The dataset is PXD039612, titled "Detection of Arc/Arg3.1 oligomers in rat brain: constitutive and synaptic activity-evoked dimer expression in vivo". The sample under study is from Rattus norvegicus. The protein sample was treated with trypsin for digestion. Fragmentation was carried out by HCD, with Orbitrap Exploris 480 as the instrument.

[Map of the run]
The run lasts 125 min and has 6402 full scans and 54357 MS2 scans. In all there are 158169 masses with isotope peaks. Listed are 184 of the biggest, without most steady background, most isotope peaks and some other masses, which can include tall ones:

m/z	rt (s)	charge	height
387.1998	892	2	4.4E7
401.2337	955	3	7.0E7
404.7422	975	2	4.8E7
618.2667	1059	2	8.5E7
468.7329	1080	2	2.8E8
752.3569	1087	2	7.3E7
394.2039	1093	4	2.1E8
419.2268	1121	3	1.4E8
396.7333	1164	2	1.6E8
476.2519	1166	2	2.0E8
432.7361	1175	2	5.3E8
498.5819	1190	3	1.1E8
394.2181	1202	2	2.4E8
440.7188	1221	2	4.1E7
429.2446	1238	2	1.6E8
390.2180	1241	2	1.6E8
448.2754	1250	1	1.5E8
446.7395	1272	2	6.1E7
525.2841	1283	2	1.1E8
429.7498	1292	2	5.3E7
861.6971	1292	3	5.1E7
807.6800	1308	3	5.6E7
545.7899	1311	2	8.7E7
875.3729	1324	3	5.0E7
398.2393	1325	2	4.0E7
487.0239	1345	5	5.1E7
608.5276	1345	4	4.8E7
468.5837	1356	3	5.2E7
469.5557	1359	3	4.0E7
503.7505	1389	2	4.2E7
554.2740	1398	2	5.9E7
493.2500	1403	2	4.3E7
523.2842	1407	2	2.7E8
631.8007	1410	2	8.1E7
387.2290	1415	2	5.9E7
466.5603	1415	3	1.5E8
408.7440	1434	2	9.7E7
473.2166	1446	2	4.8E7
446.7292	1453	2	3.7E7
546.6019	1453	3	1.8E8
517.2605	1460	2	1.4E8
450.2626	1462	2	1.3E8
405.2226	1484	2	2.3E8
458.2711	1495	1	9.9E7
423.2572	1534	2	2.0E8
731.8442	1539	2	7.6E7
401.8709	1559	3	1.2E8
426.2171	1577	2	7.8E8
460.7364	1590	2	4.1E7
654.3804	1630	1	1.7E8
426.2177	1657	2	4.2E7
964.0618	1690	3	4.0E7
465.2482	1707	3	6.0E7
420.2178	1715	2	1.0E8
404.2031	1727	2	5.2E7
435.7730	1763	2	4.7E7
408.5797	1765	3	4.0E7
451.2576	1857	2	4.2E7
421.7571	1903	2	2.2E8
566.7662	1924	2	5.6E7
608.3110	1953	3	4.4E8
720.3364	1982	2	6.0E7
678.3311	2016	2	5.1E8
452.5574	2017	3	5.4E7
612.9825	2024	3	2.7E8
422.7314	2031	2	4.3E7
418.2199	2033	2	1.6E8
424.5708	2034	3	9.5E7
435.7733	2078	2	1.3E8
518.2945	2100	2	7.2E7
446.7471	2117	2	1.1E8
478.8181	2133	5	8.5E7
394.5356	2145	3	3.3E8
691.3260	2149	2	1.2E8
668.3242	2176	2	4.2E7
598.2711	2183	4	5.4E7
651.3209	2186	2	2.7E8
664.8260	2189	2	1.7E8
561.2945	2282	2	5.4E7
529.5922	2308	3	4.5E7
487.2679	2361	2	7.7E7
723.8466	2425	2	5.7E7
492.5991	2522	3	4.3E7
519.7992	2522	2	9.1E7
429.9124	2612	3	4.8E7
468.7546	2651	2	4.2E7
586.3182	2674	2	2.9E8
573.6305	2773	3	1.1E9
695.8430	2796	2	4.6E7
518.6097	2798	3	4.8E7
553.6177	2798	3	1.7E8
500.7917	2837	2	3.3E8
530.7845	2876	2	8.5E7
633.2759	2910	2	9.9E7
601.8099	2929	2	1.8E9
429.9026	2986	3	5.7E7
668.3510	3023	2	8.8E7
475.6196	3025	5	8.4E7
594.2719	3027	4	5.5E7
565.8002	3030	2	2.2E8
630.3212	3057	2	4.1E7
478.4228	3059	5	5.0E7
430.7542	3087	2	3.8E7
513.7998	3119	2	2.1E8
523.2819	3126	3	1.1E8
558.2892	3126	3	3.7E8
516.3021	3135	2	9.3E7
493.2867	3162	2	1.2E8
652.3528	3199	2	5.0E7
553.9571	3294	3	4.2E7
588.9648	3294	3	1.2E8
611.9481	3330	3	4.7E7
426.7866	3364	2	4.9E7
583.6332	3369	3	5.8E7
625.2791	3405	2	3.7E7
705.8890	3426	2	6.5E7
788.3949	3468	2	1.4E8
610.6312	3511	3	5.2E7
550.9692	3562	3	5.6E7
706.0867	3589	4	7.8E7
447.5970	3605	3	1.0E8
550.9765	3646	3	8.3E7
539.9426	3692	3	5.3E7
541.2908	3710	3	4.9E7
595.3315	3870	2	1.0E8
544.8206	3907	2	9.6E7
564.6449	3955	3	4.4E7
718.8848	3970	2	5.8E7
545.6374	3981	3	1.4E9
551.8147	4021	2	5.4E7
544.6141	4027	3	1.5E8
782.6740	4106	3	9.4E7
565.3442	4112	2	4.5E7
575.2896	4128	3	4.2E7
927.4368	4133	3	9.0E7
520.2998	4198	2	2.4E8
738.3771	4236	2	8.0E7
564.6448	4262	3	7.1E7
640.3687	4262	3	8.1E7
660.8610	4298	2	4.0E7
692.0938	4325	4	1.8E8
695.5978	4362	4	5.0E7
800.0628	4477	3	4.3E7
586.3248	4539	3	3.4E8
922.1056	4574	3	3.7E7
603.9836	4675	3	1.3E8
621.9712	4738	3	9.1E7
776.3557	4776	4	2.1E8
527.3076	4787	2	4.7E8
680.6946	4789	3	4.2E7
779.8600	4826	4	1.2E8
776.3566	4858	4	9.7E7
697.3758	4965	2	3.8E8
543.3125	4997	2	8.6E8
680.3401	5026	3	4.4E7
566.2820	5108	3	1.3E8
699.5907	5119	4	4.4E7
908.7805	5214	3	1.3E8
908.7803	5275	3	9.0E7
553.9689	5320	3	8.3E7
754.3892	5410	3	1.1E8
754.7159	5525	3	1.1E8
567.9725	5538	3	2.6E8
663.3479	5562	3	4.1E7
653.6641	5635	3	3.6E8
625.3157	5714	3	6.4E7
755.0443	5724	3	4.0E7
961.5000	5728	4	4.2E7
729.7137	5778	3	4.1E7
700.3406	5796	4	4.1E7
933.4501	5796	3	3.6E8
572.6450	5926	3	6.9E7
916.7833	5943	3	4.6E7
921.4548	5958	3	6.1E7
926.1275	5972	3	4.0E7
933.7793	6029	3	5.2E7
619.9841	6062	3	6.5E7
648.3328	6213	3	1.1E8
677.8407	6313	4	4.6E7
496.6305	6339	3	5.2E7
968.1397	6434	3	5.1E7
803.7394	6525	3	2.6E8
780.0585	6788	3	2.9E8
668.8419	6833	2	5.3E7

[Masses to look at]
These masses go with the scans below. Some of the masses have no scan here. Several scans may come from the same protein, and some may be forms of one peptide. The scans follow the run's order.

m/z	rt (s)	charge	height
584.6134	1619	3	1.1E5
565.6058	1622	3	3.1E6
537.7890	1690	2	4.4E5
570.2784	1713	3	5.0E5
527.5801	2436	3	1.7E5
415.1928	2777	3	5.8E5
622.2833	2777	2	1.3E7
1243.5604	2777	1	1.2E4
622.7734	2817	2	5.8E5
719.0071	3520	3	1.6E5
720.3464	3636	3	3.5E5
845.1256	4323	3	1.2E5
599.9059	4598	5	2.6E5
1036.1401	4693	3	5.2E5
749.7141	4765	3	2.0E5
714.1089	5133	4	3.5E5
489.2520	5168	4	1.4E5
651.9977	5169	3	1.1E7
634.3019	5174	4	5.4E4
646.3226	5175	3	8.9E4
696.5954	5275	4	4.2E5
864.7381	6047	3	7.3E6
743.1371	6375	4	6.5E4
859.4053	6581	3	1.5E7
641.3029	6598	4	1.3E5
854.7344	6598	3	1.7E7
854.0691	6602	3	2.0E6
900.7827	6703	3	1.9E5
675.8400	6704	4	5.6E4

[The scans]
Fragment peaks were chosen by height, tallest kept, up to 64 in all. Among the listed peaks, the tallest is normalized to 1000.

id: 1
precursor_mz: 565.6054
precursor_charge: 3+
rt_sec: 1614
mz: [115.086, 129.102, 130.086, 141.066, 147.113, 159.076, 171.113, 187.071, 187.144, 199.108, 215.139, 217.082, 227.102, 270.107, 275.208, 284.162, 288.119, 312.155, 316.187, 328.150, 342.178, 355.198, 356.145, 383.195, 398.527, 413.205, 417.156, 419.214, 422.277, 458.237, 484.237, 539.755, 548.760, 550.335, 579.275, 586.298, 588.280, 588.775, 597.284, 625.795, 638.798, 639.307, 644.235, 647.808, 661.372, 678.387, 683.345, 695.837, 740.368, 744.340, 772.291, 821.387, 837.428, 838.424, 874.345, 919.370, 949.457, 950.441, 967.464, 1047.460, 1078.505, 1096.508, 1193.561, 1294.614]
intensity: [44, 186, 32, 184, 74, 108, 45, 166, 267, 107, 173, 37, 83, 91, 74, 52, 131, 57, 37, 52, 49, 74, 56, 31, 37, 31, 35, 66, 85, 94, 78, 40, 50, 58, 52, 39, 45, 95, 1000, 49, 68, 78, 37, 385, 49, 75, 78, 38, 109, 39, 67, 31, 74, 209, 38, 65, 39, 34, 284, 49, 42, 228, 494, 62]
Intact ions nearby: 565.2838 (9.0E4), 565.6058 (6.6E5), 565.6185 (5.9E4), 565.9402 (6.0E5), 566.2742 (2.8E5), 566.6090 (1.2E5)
Assignment: ADTLTPEEC(cam)QQFKK (firm, 99%)
Protein: Septin-7 (Septin7, Q9WVC0)
Peak labels: 129.102: y1-H2O, 130.086: y1-NH3, 147.113: y1, 159.076: a2, 171.113: internal TP-CO, 187.071: b2, 187.144: internal TL-CO, 199.108: internal TP, 215.139: internal TL, 217.082: internal DT, 227.102: internal PE, 270.107: b3-H2O, 275.208: y2, 288.119: b3, 316.187: internal TLT, 328.150: internal TPE, 356.145: internal PEE, 383.195: b4-H2O, 417.156: internal C(cam)QQ, 422.277: y3, 484.237: y7++, 539.755: y8-H2O++, 548.760: y8++, 550.335: y4, 588.280: y9-H2O++, 588.775: y9-NH3++, 597.284: y9++, 638.798: y10-H2O++, 644.235: internal PEEC(cam)Q, 647.808: y10++, 661.372: y5-NH3, 678.387: y5, 695.837: y11-NH3++, 772.291: internal PEEC(cam)QQ, 838.424: y6, 949.457: y7-H2O, 950.441: y7-NH3, 967.464: y7, 1078.505: y8-H2O, 1096.508: y8, 1193.561: y9, 1294.614: y10
Probably mixed in: EVEKEELPGPQGPER, charge 3, m/z 565.28; its peaks: 458.237: y4, 586.298: y5, 683.345: y6, 740.368: y7, 744.340: b6

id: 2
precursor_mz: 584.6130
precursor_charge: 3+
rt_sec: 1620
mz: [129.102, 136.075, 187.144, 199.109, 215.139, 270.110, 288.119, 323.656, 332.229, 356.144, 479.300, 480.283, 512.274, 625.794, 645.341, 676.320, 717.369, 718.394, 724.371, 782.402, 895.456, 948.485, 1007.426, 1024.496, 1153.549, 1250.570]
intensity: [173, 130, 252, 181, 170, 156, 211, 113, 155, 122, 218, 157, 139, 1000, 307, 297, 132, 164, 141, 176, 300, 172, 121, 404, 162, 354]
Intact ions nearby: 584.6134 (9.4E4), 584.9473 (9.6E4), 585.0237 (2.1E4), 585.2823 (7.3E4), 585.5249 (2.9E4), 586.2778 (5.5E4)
Against scan 1, the neutral mass is about 57.02 Da heavier. The peaks in common include scan 1's b3. Moved by the same mass: scan 1's y2 to 332.229, y3 to 479.300, y6 to 895.456, y7 to 1024.496, y8 to 1153.549.
Assignment: ADTLTPEEC(cam)QQFK(cam)K (fair, 75%)
Protein: Septin-7 (Septin7, Q9WVC0), if the peptide is right
Peak labels: 129.102: y1-H2O, 187.144: internal TL-CO, 199.109: internal TP, 215.139: internal TL, 270.110: b3-H2O, 288.119: b3, 332.229: y2, 356.144: internal PEE, 479.300: y3, 625.794: y9++, 676.320: y10++, 718.394: y5-NH3, 895.456: y6, 1024.496: y7, 1153.549: y8, 1250.570: y9

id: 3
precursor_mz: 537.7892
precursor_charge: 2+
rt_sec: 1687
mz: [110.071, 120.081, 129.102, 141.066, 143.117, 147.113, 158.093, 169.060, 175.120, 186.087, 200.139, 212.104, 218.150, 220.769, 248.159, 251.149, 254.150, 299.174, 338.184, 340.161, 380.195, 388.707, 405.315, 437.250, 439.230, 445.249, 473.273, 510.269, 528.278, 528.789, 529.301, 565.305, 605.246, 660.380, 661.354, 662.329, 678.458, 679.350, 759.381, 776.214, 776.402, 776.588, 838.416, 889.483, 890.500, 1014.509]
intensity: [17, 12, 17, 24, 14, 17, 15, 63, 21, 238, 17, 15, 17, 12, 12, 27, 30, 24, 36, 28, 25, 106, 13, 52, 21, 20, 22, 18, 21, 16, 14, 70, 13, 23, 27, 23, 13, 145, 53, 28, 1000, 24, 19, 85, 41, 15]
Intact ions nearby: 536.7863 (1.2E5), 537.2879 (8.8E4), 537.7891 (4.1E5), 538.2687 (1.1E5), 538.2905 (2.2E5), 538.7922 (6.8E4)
Assignment: ANLPNQVYR (firm, 99%)
Protein: Septin-7 (Septin7, Q9WVC0)
Peak labels: 158.093: a2, 169.060: b2-NH3, 175.120: y1, 186.087: b2, 212.104: internal PN, 299.174: b3, 338.184: y2, 340.161: internal PNQ, 380.195: y6-NH3++, 388.707: y6++, 437.250: y3, 439.230: internal NLPN, 445.249: y7++, 510.269: b5, 528.789: parent-H2O++, 565.305: y4, 662.329: y5-NH3, 679.350: y5, 759.381: y6-NH3, 776.402: y6, 889.483: y7

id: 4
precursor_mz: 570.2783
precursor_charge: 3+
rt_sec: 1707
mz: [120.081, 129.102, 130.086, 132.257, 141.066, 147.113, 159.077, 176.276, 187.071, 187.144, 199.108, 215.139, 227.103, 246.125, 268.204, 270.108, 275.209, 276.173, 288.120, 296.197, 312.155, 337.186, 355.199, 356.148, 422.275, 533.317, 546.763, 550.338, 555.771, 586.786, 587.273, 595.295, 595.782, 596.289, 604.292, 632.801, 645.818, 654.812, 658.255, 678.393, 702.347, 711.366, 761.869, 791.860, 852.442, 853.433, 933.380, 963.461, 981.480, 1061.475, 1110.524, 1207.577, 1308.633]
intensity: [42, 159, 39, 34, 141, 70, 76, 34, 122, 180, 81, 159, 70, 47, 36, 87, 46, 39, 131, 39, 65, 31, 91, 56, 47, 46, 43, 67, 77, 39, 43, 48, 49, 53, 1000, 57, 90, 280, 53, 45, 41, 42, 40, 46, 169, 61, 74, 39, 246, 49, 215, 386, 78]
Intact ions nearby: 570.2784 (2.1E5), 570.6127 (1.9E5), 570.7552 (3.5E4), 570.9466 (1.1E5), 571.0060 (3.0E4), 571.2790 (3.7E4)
Relative to scan 1, this peptide measures about 14.02 Da heavier. The peaks in common include scan 1's b2, b3, y1, y2, y3, y4 and y5. Shifted by that mass, divided by the ion's charge: that scan's y6 to 852.442, y7 to 981.480, y8 to 1110.524, y8++ to 555.771, y9 to 1207.577.
Assignment: ADTLTPEEC(pam)QQFKK (good, 90%)
Protein: Septin-7 (Septin7, Q9WVC0)
Peak labels: 120.081: immonium F, 129.102: y1-H2O, 130.086: y1-NH3, 147.113: y1, 159.077: a2, 187.071: b2, 187.144: internal TL-CO, 199.108: internal TP, 215.139: internal TL, 227.103: internal PE, 270.108: b3-H2O, 275.209: y2, 276.173: internal FK, 288.120: b3, 422.275: y3, 533.317: y4-NH3, 546.763: y8-H2O++, 550.338: y4, 555.771: y8++, 595.295: y9-H2O++, 595.782: y9-NH3++, 596.289: y9-NH3++ iso1, 604.292: y9++, 645.818: y10-H2O++, 654.812: y10++, 678.393: y5, 702.347: y11-H2O++, 711.366: y11++, 761.869: y12++, 852.442: y6, 963.461: y7-H2O, 981.480: y7, 1110.524: y8, 1207.577: y9, 1308.633: y10

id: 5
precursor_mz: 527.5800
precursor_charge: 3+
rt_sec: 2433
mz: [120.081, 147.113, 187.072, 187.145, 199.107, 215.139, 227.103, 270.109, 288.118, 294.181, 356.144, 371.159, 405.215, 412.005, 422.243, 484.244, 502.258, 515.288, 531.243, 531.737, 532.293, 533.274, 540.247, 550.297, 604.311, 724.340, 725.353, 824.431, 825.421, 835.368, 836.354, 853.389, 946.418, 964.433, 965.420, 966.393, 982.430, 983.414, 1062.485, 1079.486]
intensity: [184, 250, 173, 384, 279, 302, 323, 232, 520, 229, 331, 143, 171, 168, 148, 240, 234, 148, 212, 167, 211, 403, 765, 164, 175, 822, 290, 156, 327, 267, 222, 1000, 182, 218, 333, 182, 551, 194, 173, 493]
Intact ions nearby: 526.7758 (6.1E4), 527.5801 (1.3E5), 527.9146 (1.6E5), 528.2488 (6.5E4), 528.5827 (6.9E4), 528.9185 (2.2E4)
Compared with scan 4, the neutral mass is about 128.09 Da lighter. The peaks in common include that scan's b2, b3 and y1. Shifted by that mass: that scan's y3 to 294.181 (y2 here), y4 to 422.243 (y3 here), y5 to 550.297 (y4 here), y6 to 724.340 (y5 here), y7 to 853.389 (y6 here).
Assignment: ADTLTPEEC(pam)QQFK (good, 90%)
Protein: Septin-7 (Septin7, Q9WVC0)
Peak labels: 120.081: immonium F, 147.113: y1, 187.072: b2, 187.145: internal TL-CO, 199.107: internal TP, 215.139: internal TL, 227.103: internal PE, 270.109: b3-H2O, 288.118: b3, 294.181: y2, 356.144: internal PEE, 405.215: y3-NH3, 422.243: y3, 484.244: b5-H2O, 502.258: b5, 531.243: y8-H2O++, 531.737: y8-NH3++, 532.293: y4-H2O, 533.274: y4-NH3, 540.247: y8++, 550.297: y4, 724.340: y5, 835.368: y6-H2O, 836.354: y6-NH3, 853.389: y6, 964.433: y7-H2O, 965.420: y7-NH3, 982.430: y7, 1079.486: y8

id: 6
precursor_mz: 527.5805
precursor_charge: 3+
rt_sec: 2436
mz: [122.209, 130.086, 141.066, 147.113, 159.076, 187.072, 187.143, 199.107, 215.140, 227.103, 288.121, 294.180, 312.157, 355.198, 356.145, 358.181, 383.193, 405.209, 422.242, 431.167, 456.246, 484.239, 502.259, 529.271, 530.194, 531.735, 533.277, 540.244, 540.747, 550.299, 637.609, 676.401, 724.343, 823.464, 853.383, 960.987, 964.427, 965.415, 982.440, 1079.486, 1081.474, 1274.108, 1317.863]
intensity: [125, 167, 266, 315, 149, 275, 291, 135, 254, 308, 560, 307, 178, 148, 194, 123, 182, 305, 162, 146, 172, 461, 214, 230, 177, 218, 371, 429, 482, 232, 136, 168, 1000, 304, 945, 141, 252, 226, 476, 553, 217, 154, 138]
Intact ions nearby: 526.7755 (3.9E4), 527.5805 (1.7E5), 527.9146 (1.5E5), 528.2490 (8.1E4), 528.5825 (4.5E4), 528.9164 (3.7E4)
The same precursor as scan 5 and at about the same time. Recurring here: scan 5's y2, y3, y4, y5, y6, y7, y8 and y8++.
Assignment: ADTLTPEEC(pam)QQFK (good, 90%)
Protein: Septin-7 (Septin7, Q9WVC0)
Peak labels: 130.086: y1-NH3, 147.113: y1, 159.076: a2, 187.072: b2, 187.143: internal TL-CO, 199.107: internal TP, 215.140: internal TL, 227.103: internal PE, 288.121: b3, 294.180: y2, 356.145: internal PEE, 383.193: b4-H2O, 405.209: y3-NH3, 422.242: y3, 484.239: b5-H2O, 502.259: b5, 530.194: internal PEEC(pam), 531.735: y8-NH3++, 533.277: y4-NH3, 540.244: y8++, 540.747: y8++ iso1, 550.299: y4, 724.343: y5, 853.383: y6, 964.427: y7-H2O, 965.415: y7-NH3, 982.440: y7, 1079.486: y8

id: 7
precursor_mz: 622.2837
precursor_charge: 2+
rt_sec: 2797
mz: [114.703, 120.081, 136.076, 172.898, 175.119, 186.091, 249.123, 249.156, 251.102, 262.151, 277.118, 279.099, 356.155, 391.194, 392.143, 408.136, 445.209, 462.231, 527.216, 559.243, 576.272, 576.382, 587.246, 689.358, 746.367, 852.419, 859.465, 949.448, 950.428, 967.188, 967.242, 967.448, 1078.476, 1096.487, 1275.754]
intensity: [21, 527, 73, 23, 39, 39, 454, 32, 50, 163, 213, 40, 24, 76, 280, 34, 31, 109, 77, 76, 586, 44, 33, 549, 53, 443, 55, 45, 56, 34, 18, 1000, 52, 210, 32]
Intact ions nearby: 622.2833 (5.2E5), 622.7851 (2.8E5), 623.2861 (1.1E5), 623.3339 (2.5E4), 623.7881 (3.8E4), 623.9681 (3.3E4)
Assignment: FEDYLNAESR (firm, 99%)
Protein: Septin-7 (Septin7, Q9WVC0)
Peak labels: 120.081: immonium F, 136.076: immonium Y, 175.119: y1, 249.123: a2, 251.102: internal DY-CO, 262.151: y2, 277.118: b2, 279.099: internal DY, 391.194: y3, 392.143: b3, 462.231: y4, 559.243: y5-NH3, 576.272: y5, 689.358: y6, 852.419: y7, 950.428: y8-NH3, 967.448: y8, 1078.476: y9-H2O, 1096.487: y9

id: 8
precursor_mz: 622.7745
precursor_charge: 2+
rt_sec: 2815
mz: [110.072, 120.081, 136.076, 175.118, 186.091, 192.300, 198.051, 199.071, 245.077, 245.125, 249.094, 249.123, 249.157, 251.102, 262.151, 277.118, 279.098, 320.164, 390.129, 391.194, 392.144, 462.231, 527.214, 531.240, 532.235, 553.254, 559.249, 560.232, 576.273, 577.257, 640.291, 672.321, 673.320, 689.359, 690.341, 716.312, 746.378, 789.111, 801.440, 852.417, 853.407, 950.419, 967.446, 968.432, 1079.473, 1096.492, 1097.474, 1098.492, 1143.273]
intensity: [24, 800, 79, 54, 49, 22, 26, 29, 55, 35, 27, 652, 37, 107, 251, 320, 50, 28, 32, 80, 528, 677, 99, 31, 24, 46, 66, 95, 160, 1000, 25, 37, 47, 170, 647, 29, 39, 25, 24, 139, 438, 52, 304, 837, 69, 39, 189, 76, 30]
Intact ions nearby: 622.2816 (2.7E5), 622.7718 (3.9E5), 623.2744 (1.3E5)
Against scan 7, the neutral mass is about 0.98 Da heavier. Shared peaks include scan 7's b2, b3, y1, y2, y3 and y4. Shifted by that mass: that scan's y5 to 577.257, y6 to 690.341, y7 to 853.407, y8 to 968.432, y9 to 1097.474.
Assignment: FEDYLN(deam)AESR (firm, 99%)
Protein: Septin-7 (Septin7, Q9WVC0)
Peak labels: 120.081: immonium F, 136.076: immonium Y, 175.118: y1, 245.077: internal ED, 245.125: y2-NH3, 249.123: a2, 251.102: internal DY-CO, 262.151: y2, 277.118: b2, 279.098: internal DY, 391.194: y3, 392.144: b3, 462.231: y4, 559.249: y5-H2O, 560.232: y5-NH3, 577.257: y5, 673.320: y6-NH3, 690.341: y6, 853.407: y7, 950.419: y8-H2O, 968.432: y8, 1079.473: y9-H2O, 1097.474: y9

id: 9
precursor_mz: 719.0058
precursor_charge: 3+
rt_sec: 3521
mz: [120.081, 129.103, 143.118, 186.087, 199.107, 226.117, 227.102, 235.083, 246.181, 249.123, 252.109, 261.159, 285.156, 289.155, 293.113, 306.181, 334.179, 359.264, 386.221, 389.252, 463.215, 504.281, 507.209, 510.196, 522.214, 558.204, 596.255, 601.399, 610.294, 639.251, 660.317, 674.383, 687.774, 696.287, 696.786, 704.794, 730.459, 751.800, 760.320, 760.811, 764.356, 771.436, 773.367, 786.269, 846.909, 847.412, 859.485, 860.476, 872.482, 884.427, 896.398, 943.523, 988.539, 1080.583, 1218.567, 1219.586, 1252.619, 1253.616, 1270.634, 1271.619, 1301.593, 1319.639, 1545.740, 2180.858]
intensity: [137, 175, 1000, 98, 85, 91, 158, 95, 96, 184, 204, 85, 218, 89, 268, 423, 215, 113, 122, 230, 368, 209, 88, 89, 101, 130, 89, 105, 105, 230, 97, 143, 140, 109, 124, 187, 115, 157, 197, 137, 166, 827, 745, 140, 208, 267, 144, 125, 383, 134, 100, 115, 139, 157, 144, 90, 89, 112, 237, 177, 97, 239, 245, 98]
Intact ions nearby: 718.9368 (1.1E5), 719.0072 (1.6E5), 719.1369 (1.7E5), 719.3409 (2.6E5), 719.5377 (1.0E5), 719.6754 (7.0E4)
Assignment: (cam)-IYEFPETDDEEENKLVK (fair, 70%)
Protein: Septin-7 (Septin7, Q9WVC0), if the peptide is right
Peak labels: 120.081: immonium F, 129.103: y1-H2O, 143.118: a1, 246.181: y2, 306.181: a2, 334.179: b2, 359.264: y3, 463.215: b3, 558.204: internal PETDD, 601.399: y5, 610.294: b4, 660.317: y11++, 730.459: y6, 764.356: y13-H2O++, 773.367: y13++, 846.909: y14++, 847.412: y14++ iso1, 859.485: y7, 988.539: y8, 1218.567: y10, 1319.639: y11, 1545.740: y13

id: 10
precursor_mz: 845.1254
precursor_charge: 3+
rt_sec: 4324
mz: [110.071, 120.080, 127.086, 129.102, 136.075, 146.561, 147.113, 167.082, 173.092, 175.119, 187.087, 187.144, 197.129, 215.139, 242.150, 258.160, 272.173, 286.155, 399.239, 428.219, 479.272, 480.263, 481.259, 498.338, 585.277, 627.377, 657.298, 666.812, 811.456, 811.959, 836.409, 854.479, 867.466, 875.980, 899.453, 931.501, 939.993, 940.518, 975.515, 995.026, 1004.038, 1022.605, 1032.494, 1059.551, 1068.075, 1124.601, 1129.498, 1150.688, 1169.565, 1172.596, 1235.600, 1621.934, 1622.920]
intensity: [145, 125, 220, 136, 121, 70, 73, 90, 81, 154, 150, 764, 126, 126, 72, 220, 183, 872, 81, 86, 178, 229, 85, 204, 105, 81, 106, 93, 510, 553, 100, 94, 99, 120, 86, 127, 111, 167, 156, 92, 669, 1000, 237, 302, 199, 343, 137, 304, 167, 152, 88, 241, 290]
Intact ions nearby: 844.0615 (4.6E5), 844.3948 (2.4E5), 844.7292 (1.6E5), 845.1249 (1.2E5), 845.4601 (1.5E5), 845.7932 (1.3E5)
Assignment: VWLQGAQEPC(pam)TVKPAQVEPLLR (fair, 70%)
Protein: Nicotinate phosphoribosyltransferase (Naprt, Q6XQN1), if the peptide is right
Peak labels: 175.119: y1, 242.150: internal LQ, 258.160: a2, 286.155: b2, 399.239: b3, 498.338: y4, 627.377: y5, 811.456: y14++, 811.959: y14++ iso1, 867.466: y15-NH3++, 875.980: y15++, 931.501: y16-NH3++, 939.993: y16++, 975.515: y17++, 995.026: y18-H2O++, 1004.038: y18++, 1022.605: y9, 1059.551: y19-NH3++, 1068.075: y19++, 1124.601: y20++, 1150.688: y10, 1621.934: y14

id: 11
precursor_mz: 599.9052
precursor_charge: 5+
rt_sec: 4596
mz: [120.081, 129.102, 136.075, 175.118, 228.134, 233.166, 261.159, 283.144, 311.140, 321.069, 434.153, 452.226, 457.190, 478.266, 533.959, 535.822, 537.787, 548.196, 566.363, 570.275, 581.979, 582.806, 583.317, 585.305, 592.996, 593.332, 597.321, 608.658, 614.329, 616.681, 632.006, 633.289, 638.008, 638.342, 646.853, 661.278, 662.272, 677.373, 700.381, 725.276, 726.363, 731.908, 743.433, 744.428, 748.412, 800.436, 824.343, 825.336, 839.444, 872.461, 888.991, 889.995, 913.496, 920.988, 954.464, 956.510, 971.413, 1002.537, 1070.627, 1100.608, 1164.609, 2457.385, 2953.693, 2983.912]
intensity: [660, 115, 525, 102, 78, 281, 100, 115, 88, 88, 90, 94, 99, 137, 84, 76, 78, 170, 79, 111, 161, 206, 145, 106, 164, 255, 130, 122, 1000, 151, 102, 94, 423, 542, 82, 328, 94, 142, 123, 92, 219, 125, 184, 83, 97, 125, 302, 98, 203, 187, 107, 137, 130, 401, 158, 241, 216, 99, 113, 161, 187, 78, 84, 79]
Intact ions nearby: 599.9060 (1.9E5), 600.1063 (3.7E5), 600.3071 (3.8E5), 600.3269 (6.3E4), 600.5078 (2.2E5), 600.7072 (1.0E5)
Assignment: VQC(cam)C(cam)LYFIAPSGHGLKPLDIEFM(ox)KR (firm, 99%)
Protein: Septin-7 (Septin7, Q9WVC0)
Peak labels: 120.081: immonium F, 136.075: immonium Y, 175.118: y1, 228.134: b2, 233.166: internal FI-CO, 261.159: internal FI, 283.144: internal YF-CO, 311.140: internal YF, 321.069: internal C(cam)C(cam), 434.153: internal C(cam)C(cam)L, 533.959: y13+++, 548.196: b4, 581.979: y15+++, 582.806: y9++, 597.321: y4, 614.329: y16+++, 638.008: y17+++, 638.342: y10-NH3++, 646.853: y10++, 661.278: b5, 726.363: y5, 731.908: y12++, 800.436: y13++, 824.343: b6, 839.444: y6, 872.461: y15++, 888.991: y16-CH4SO++, 920.988: y16++, 954.464: y7, 956.510: y17++, 971.413: b7, 1100.608: y9-CH4SO, 1164.609: y9

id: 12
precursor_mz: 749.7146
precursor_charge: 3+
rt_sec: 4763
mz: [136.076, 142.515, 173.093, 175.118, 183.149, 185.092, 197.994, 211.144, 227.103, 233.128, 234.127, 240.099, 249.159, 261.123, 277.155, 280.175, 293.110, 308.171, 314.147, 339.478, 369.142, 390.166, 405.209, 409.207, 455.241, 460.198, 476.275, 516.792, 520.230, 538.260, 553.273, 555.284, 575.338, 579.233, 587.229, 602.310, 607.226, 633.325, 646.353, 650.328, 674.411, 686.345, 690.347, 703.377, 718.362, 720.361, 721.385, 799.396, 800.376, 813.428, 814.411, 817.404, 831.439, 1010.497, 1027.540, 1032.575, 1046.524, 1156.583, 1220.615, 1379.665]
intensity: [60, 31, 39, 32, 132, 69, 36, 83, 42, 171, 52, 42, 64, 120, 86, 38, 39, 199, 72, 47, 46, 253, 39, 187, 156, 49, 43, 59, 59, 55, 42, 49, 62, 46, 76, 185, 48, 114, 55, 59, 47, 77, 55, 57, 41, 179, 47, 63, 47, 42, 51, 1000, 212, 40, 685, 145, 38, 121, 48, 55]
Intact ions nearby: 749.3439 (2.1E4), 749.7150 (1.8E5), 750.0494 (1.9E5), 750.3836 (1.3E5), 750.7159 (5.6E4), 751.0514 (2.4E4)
Assignment: LYLQQGQPYEPLPSLEESR (firm, 99%)
Protein: Nicotinate phosphoribosyltransferase (Naprt, Q6XQN1)
Peak labels: 136.076: immonium Y, 175.118: y1, 183.149: internal PL-CO, 185.092: internal PS, 211.144: internal PL, 227.103: internal EP, 233.128: internal PY-CO, 249.159: a2, 261.123: internal PY, 277.155: b2, 314.147: internal QQG, 390.166: internal PYE, 409.207: y7++, 520.230: y4, 633.325: y5, 646.353: b5, 686.345: b6-NH3, 703.377: b6, 720.361: y6, 799.396: y7-H2O, 800.376: y7-NH3, 813.428: b7-H2O, 814.411: b7-NH3, 817.404: y7, 831.439: b7, 1010.497: y9-NH3, 1027.540: y9, 1156.583: y10, 1220.615: b10
Probably mixed in: AEEQEPELTSTPNFVVEVTK, charge 3, m/z 749.71; its peaks: 575.338: y5, 587.229: b5, 674.411: y6, 1032.575: y9

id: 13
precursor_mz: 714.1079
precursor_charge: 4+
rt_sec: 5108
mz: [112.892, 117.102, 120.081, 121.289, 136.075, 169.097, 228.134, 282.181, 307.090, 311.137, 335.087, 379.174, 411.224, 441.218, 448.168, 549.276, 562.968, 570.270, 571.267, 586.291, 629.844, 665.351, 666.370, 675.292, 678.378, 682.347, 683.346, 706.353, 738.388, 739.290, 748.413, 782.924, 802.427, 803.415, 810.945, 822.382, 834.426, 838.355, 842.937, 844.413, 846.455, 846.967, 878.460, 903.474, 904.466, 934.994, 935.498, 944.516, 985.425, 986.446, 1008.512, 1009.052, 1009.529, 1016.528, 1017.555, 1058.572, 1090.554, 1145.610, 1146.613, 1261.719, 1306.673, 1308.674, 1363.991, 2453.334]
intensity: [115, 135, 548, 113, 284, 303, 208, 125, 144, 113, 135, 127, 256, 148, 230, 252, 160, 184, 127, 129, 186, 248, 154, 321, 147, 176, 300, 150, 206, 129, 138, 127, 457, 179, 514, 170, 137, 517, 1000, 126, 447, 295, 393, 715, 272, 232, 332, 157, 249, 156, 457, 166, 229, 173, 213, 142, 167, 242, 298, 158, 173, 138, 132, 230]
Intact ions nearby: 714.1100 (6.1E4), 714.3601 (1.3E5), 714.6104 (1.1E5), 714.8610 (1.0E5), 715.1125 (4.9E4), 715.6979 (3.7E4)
Assignment: VQC(pam)C(cam)LYFIAPSGHGLKPLDIEFM(ox)K (tentative, 40%)
Protein: Septin-7 (Septin7, Q9WVC0), if the peptide is right
Peak labels: 120.081: immonium F, 136.075: immonium Y, 228.134: b2, 282.181: internal IAP, 379.174: internal PSGH, 441.218: y3, 448.168: internal C(pam)C(cam)L, 549.276: internal PSGHGL, 570.270: y4, 675.292: b5, 683.346: y5, 810.945: y15-CH4SO++, 834.426: y15-NH3++, 838.355: b6, 842.937: y15++, 846.455: y16-CH4SO++, 878.460: y16++, 934.994: y17++, 935.498: y17++ iso1, 985.425: b7, 1008.512: y8, 1146.613: y20++

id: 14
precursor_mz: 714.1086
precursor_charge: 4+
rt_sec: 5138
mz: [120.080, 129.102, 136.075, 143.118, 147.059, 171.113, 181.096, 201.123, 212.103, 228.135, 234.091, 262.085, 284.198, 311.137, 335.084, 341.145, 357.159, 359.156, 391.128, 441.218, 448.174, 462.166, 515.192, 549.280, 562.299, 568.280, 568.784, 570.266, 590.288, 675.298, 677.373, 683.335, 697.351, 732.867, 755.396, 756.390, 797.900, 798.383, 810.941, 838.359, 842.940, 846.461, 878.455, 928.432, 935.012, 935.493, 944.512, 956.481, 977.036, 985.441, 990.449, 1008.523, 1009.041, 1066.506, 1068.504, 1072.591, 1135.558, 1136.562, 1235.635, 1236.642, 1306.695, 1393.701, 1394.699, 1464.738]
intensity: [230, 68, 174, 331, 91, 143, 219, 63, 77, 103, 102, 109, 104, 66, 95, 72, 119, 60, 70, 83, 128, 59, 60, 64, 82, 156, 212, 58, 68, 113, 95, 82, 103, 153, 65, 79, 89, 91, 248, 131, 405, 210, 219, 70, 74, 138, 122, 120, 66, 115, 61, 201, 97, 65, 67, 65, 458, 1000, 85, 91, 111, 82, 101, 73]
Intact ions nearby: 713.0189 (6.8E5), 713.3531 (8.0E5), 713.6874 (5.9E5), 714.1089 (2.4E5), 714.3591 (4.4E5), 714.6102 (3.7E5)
Assignment: VQC(pam)C(cam)LYFIAPSGHGLKPLDIEFM(ox)K (fair, 75%)
Protein: Septin-7 (Septin7, Q9WVC0), if the peptide is right
Peak labels: 120.080: immonium F, 129.102: y1-H2O, 136.075: immonium Y, 228.135: b2, 441.218: y3, 549.280: internal PSGHGL, 562.299: y15+++, 570.266: y4, 675.298: b5, 683.335: y5, 798.383: y6, 810.941: y15-CH4SO++, 838.359: b6, 842.940: y15++, 846.461: y16-CH4SO++, 878.455: y16++, 935.012: y17++, 944.512: y8-CH4SO, 985.441: b7, 1008.523: y8, 1306.695: y11

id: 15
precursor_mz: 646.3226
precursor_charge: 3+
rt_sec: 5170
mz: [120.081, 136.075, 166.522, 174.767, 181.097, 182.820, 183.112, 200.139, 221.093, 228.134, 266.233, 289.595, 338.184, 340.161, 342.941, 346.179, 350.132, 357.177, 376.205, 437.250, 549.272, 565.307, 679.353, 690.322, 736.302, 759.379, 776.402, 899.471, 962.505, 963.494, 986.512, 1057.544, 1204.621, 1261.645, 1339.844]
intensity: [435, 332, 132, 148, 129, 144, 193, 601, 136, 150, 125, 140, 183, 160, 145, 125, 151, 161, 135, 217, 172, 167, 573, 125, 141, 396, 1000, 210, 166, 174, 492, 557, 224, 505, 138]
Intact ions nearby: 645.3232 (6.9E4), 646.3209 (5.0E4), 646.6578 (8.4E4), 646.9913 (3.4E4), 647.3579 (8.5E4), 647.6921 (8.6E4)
Relative to scan 3, this peptide measures about 862.38 Da heavier. Shared peaks include scan 3's y2, y3, y4, y5 and y6.
Assignment: NLEGYVGFAN(-nh3)LPNQVYR (fair, 70%)
Protein: Septin-7 (Septin7, Q9WVC0), if the peptide is right
Peak labels: 120.081: immonium F, 136.075: immonium Y, 200.139: a2, 221.093: internal GY, 228.134: b2, 338.184: y2, 340.161: internal PNQ, 357.177: b3, 437.250: y3, 565.307: y4, 679.353: y5, 759.379: y6-NH3, 776.402: y6, 986.512: y8, 1057.544: y9, 1204.621: y10, 1261.645: y11

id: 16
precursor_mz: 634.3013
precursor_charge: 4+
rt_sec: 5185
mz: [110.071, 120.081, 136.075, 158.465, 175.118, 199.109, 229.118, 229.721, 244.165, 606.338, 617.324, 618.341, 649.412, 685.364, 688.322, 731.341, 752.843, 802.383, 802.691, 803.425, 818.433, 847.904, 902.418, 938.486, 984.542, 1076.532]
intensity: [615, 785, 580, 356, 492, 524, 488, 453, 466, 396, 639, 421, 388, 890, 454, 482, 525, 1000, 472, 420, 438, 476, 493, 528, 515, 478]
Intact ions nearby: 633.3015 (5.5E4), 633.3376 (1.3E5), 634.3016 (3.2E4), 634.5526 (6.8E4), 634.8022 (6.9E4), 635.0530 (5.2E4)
Assignment: unknown

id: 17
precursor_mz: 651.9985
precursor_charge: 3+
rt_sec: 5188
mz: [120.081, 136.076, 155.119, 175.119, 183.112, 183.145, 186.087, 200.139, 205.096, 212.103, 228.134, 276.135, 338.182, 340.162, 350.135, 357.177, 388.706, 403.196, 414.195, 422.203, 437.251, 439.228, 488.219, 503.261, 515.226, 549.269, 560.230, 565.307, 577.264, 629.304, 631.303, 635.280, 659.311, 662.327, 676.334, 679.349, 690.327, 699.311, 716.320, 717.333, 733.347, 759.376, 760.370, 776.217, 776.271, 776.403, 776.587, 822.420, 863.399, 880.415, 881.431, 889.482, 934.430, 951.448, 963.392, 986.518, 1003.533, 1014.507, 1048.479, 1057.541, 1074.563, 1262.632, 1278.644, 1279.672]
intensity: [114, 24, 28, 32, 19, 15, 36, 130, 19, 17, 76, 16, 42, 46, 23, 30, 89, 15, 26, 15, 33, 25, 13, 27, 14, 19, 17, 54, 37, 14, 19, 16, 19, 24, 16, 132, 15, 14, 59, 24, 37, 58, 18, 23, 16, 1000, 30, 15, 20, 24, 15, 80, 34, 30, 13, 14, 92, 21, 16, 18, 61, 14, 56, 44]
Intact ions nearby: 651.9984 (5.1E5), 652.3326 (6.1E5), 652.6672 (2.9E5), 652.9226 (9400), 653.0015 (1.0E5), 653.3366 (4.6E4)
Relative to scan 3, the neutral mass is about 879.41 Da heavier. Recurring here: scan 3's y1, y2, y3, y4, y5, y6, y6++ and y7.
Assignment: NLEGYVGFANLPNQVYR (firm, 99%)
Protein: Septin-7 (Septin7, Q9WVC0)
Peak labels: 120.081: immonium F, 136.076: immonium Y, 175.119: y1, 186.087: internal AN, 200.139: a2, 205.096: internal GF, 212.103: internal PN, 228.134: b2, 276.135: internal GFA, 338.182: y2, 340.162: internal PNQ, 350.135: internal EGY, 357.177: b3, 388.706: y6++, 414.195: b4, 437.251: y3, 439.228: internal NLPN, 549.269: a5, 560.230: b5-NH3, 565.307: y4, 577.264: b5, 659.311: b6-NH3, 662.327: y5-NH3, 676.334: b6, 679.349: y5, 716.320: b7-NH3, 733.347: b7, 759.376: y6-NH3, 776.403: y6, 863.399: b8-NH3, 880.415: b8, 889.482: y7, 934.430: b9-NH3, 951.448: b9, 986.518: y8-NH3, 1003.533: y8, 1048.479: b10-NH3, 1057.541: y9-NH3, 1074.563: y9, 1278.644: y11

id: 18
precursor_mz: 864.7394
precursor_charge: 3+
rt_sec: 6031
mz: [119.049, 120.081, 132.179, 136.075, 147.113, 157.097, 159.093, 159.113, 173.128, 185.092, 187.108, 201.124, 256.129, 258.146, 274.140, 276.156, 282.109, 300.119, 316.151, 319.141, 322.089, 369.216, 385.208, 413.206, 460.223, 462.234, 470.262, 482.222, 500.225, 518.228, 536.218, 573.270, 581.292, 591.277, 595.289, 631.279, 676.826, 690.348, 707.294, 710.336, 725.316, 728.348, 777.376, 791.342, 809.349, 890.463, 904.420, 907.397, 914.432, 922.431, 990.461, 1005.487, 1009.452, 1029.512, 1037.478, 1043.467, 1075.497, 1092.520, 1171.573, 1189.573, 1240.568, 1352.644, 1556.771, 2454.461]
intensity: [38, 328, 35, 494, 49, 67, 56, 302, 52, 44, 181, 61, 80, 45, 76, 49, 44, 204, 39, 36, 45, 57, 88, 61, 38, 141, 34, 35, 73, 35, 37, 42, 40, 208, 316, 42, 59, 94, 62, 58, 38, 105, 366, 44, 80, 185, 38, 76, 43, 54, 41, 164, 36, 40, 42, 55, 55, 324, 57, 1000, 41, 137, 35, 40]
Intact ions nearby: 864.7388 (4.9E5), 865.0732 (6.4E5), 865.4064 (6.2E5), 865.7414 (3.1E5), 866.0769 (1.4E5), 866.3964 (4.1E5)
Assignment: SVSLTC(pam)M(ox)INGFYPSDISVEWEK (fair, 75%)
Peak labels: 120.081: immonium F, 136.075: immonium Y, 147.113: y1, 157.097: internal PS-CO, 159.093: immonium W, 159.113: a2, 173.128: internal SL-CO, 185.092: internal PS, 187.108: b2, 201.124: internal SL, 256.129: b3-H2O, 258.146: y2-H2O, 274.140: b3, 276.156: y2, 282.109: internal PSD-H2O, 300.119: internal PSD, 316.151: internal SDI, 319.141: internal NGF, 322.089: internal C(pam)M(ox), 369.216: b4-H2O, 413.206: internal PSDI, 462.234: y3, 470.262: b5-H2O, 536.218: internal LTC(pam)M(ox), 573.270: y4-H2O, 591.277: y4, 595.289: y10++, 676.826: y11++, 690.348: y5, 777.376: y6, 791.342: b7-H2O, 809.349: b7, 890.463: y7, 904.420: b8-H2O, 922.431: b8, 1005.487: y8, 1075.497: b10-H2O, 1092.520: y9, 1171.573: y10-H2O, 1189.573: y10, 1240.568: b11, 1352.644: y11

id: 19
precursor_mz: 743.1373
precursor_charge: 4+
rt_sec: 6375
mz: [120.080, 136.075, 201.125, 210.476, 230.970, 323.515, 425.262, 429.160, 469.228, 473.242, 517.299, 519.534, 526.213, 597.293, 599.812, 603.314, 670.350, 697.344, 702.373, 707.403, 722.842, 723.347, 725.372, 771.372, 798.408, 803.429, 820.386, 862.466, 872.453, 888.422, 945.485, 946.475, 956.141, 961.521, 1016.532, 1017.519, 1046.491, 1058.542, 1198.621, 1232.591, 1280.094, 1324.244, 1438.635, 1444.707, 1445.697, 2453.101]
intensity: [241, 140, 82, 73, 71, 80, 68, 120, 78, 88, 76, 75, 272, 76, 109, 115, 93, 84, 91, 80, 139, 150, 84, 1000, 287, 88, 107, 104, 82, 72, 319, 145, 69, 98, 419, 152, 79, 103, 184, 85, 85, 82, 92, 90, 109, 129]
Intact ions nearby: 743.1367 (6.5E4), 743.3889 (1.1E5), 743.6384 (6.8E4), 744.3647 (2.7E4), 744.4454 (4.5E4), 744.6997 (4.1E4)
Assignment: LRDADVQFLASVLPPDTDPAFFEHLR (good, 90%)
Protein: Nicotinate phosphoribosyltransferase (Naprt, Q6XQN1)
Peak labels: 120.080: immonium F, 425.262: y3, 429.160: internal PDTD, 473.242: b8++, 526.213: internal PPDTD, 599.812: b11-H2O++, 670.350: b6, 722.842: y12++, 723.347: y12++ iso1, 771.372: y13++, 798.408: b7, 803.429: b15-NH3++, 945.485: b8, 1016.532: y8, 1017.519: b19-NH3++, 1198.621: b11-H2O, 1232.591: y10

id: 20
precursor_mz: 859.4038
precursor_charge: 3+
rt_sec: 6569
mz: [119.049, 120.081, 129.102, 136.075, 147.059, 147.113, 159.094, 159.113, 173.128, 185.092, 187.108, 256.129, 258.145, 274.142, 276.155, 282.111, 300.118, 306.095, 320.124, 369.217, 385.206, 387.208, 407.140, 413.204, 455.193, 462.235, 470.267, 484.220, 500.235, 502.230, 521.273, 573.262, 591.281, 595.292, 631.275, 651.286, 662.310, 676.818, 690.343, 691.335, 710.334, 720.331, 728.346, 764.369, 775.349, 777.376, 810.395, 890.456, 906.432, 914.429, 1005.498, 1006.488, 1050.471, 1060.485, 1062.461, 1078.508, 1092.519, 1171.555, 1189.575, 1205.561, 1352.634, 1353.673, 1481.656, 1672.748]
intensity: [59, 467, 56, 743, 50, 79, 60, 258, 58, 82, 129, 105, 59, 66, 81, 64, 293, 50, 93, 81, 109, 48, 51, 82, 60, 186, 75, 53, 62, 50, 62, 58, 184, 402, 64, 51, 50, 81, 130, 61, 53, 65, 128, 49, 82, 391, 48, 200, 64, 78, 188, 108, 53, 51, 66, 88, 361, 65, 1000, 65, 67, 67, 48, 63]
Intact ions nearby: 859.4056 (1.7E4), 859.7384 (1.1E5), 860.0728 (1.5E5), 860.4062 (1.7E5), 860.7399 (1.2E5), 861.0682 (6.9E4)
Assignment: SVSLTC(pam)MINGFYPSDISVEWEK (fair, 75%)
Peak labels: 120.081: immonium F, 129.102: y1-H2O, 136.075: immonium Y, 147.113: y1, 159.094: immonium W, 159.113: a2, 185.092: internal PS, 187.108: b2, 256.129: b3-H2O, 258.145: y2-H2O, 274.142: b3, 276.155: y2, 300.118: internal PSD, 306.095: internal C(pam)M, 369.217: b4-H2O, 407.140: internal TC(pam)M, 413.204: internal PSDI, 462.235: y3, 470.267: b5-H2O, 500.235: internal PSDIS, 502.230: internal SVEW, 573.262: y4-H2O, 591.281: y4, 595.292: y10++, 662.310: b6, 676.818: y11++, 690.343: y5, 775.349: b7-H2O, 777.376: y6, 890.456: y7, 906.432: b8, 1005.498: y8, 1060.485: b10-NH3, 1092.519: y9, 1171.555: y10-H2O, 1189.575: y10, 1352.634: y11

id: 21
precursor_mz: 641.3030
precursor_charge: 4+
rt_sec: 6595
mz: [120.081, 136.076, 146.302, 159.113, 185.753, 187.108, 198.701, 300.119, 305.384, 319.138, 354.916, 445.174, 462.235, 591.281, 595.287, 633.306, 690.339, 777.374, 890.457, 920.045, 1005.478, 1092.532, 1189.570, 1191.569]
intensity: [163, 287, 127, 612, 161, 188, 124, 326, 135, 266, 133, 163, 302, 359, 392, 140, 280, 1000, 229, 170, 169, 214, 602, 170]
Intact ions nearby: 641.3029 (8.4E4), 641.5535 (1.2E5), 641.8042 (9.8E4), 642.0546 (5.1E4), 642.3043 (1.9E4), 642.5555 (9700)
Assignment: SVSLTC(cam)MINGFYPSDISVEWEK (good, 90%)
Peak labels: 120.081: immonium F, 136.076: immonium Y, 159.113: a2, 187.108: b2, 300.119: internal PSD, 319.138: internal NGF, 462.235: y3, 591.281: y4, 595.287: y10++, 690.339: y5, 777.374: y6, 890.457: y7, 1005.478: y8, 1092.532: y9, 1189.570: y10

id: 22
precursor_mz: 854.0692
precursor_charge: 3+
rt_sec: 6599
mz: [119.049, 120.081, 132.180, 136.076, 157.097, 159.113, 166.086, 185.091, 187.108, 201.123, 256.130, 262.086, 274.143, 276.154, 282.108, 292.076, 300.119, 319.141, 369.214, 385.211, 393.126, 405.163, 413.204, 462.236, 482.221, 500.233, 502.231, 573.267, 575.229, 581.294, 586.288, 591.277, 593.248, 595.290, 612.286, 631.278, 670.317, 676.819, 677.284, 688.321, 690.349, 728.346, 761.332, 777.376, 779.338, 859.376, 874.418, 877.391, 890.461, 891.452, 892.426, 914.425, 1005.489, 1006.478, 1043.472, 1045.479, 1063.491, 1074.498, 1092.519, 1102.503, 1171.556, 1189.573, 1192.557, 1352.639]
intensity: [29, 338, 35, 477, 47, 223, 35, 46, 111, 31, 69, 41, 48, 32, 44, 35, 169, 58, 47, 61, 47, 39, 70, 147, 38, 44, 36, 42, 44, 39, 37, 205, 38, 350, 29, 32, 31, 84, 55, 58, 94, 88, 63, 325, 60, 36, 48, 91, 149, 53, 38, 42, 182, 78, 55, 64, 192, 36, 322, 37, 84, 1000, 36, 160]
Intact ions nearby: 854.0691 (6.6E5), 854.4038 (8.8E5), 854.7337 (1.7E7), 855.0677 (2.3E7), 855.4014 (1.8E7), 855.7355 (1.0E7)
Compared with scan 21, the neutral mass is about 2.00 Da lighter. Shared peaks include scan 21's y4, y5, y6, y7, y8, y9, y10 and y10++.
Assignment: SVSLT(-h2o)C(cam)M(ox)INGFYPSDISVEWEK (fair, 80%); else SVS(-h2o)LTC(cam)M(ox)INGFYPSDISVEWEK (speculative, 10%)
The doubt is over which residue is modified.
Peak labels under the best match: 120.081: immonium F, 136.076: immonium Y, 157.097: internal PS-CO, 159.113: a2, 185.091: internal PS, 187.108: b2, 201.123: internal SL, 256.130: b3-H2O, 274.143: b3, 276.154: y2, 282.108: internal PSD-H2O, 300.119: internal PSD, 319.141: internal NGF, 369.214: b4-H2O, 413.204: internal PSDI, 462.236: y3, 500.233: internal PSDIS, 502.231: internal SVEW, 573.267: y4-H2O, 586.288: y10-H2O++, 591.277: y4, 595.290: y10++, 612.286: b6-H2O, 676.819: y11++, 690.349: y5, 777.376: y6, 890.461: y7, 892.426: y15++, 1005.489: y8, 1043.472: b10-H2O, 1092.519: y9, 1171.556: y10-H2O, 1189.573: y10, 1352.639: y11

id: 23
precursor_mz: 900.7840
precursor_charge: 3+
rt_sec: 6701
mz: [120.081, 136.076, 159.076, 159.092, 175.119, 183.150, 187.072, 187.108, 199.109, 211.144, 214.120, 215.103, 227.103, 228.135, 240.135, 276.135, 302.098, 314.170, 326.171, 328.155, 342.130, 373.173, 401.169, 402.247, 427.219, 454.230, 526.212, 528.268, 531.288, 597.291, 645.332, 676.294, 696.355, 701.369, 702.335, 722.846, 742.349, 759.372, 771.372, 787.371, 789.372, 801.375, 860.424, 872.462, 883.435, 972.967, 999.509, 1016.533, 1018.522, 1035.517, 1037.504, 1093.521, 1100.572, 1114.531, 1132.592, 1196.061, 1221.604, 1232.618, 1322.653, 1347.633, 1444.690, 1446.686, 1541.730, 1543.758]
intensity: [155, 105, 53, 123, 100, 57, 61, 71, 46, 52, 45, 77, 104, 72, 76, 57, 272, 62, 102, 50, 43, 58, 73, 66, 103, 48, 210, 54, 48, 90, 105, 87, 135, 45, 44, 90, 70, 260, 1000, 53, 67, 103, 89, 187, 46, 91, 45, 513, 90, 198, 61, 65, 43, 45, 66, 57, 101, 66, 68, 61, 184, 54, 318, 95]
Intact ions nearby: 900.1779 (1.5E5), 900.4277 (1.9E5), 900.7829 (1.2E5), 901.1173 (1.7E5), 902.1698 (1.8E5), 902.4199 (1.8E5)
Relative to scan 19, this peptide measures about 269.19 Da lighter. Recurring here: that scan's y8, y12++ and y13++. Moved by the same mass: scan 19's b6 to 401.169 (b4 here), b8 to 676.294 (b6 here).
Assignment: DADVQFLASVLPPDTDPAFFEHLR (firm, 99%)
Protein: Nicotinate phosphoribosyltransferase (Naprt, Q6XQN1)
Peak labels: 120.081: immonium F, 159.076: a2, 175.119: y1, 183.150: internal LP-CO, 187.072: b2, 187.108: internal SV, 211.144: internal LP, 215.103: internal DV, 228.135: internal VQ, 276.135: internal QF, 302.098: b3, 373.173: a4, 401.169: b4, 526.212: internal PPDTD, 676.294: b6, 701.369: y5, 722.846: y12++, 771.372: y13++, 789.372: b7, 999.509: y8-NH3, 1016.533: y8, 1114.531: y9-NH3, 1347.633: y11, 1444.690: y12, 1541.730: y13

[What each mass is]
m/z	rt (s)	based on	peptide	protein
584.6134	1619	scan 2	ADTLTPEEC(cam)QQFK(cam)K (uncertain)	Septin7, if the peptide is right
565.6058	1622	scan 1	ADTLTPEEC(cam)QQFKK	Septin7
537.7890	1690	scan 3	ANLPNQVYR	Septin7
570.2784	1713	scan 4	ADTLTPEEC(pam)QQFKK	Septin7
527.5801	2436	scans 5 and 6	ADTLTPEEC(pam)QQFK	Septin7
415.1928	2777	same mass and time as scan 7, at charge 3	FEDYLNAESR	Septin7
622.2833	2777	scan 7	FEDYLNAESR	Septin7
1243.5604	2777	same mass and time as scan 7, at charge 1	FEDYLNAESR	Septin7
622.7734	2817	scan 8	FEDYLN(deam)AESR	Septin7
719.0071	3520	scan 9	(cam)-IYEFPETDDEEENKLVK (uncertain)	Septin7, if the peptide is right
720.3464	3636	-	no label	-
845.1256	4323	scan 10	VWLQGAQEPC(pam)TVKPAQVEPLLR (uncertain)	Naprt, if the peptide is right
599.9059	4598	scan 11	VQC(cam)C(cam)LYFIAPSGHGLKPLDIEFM(ox)KR	Septin7
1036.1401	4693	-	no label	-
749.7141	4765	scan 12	LYLQQGQPYEPLPSLEESR	Naprt
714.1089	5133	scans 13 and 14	VQC(pam)C(cam)LYFIAPSGHGLKPLDIEFM(ox)K (uncertain)	Septin7, if the peptide is right
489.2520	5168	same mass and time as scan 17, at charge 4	NLEGYVGFANLPNQVYR	Septin7
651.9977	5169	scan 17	NLEGYVGFANLPNQVYR	Septin7
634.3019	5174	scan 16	no label	-
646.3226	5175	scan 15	NLEGYVGFAN(-nh3)LPNQVYR (uncertain)	Septin7, if the peptide is right
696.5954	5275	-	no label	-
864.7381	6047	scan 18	SVSLTC(pam)M(ox)INGFYPSDISVEWEK (uncertain)	-
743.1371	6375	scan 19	LRDADVQFLASVLPPDTDPAFFEHLR	Naprt
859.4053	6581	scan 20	SVSLTC(pam)MINGFYPSDISVEWEK (uncertain)	-
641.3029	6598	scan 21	SVSLTC(cam)MINGFYPSDISVEWEK	-
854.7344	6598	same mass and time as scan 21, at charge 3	SVSLTC(cam)MINGFYPSDISVEWEK	-
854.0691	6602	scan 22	SVSLT(-h2o)C(cam)M(ox)INGFYPSDISVEWEK (site uncertain)	-
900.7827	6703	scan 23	DADVQFLASVLPPDTDPAFFEHLR	Naprt
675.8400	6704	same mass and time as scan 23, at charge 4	DADVQFLASVLPPDTDPAFFEHLR	Naprt

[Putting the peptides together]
- Scans 1, 3, 4, 5, 6, 7, 8, 11 and 17: 6 peptides of Septin-7 (Septin7, Q9WVC0). These scans cover residues 25-41, 137-146, 157-181 and 195-208 of its 436 residues. Scans 2, 9, 13, 14 and 15 may belong here too.
- Scans 12, 19 and 23: 3 peptides of Nicotinate phosphoribosyltransferase (Naprt, Q6XQN1). These scans cover residues 72-97 and 476-494 of its 538 residues. Scan 10 may belong here too.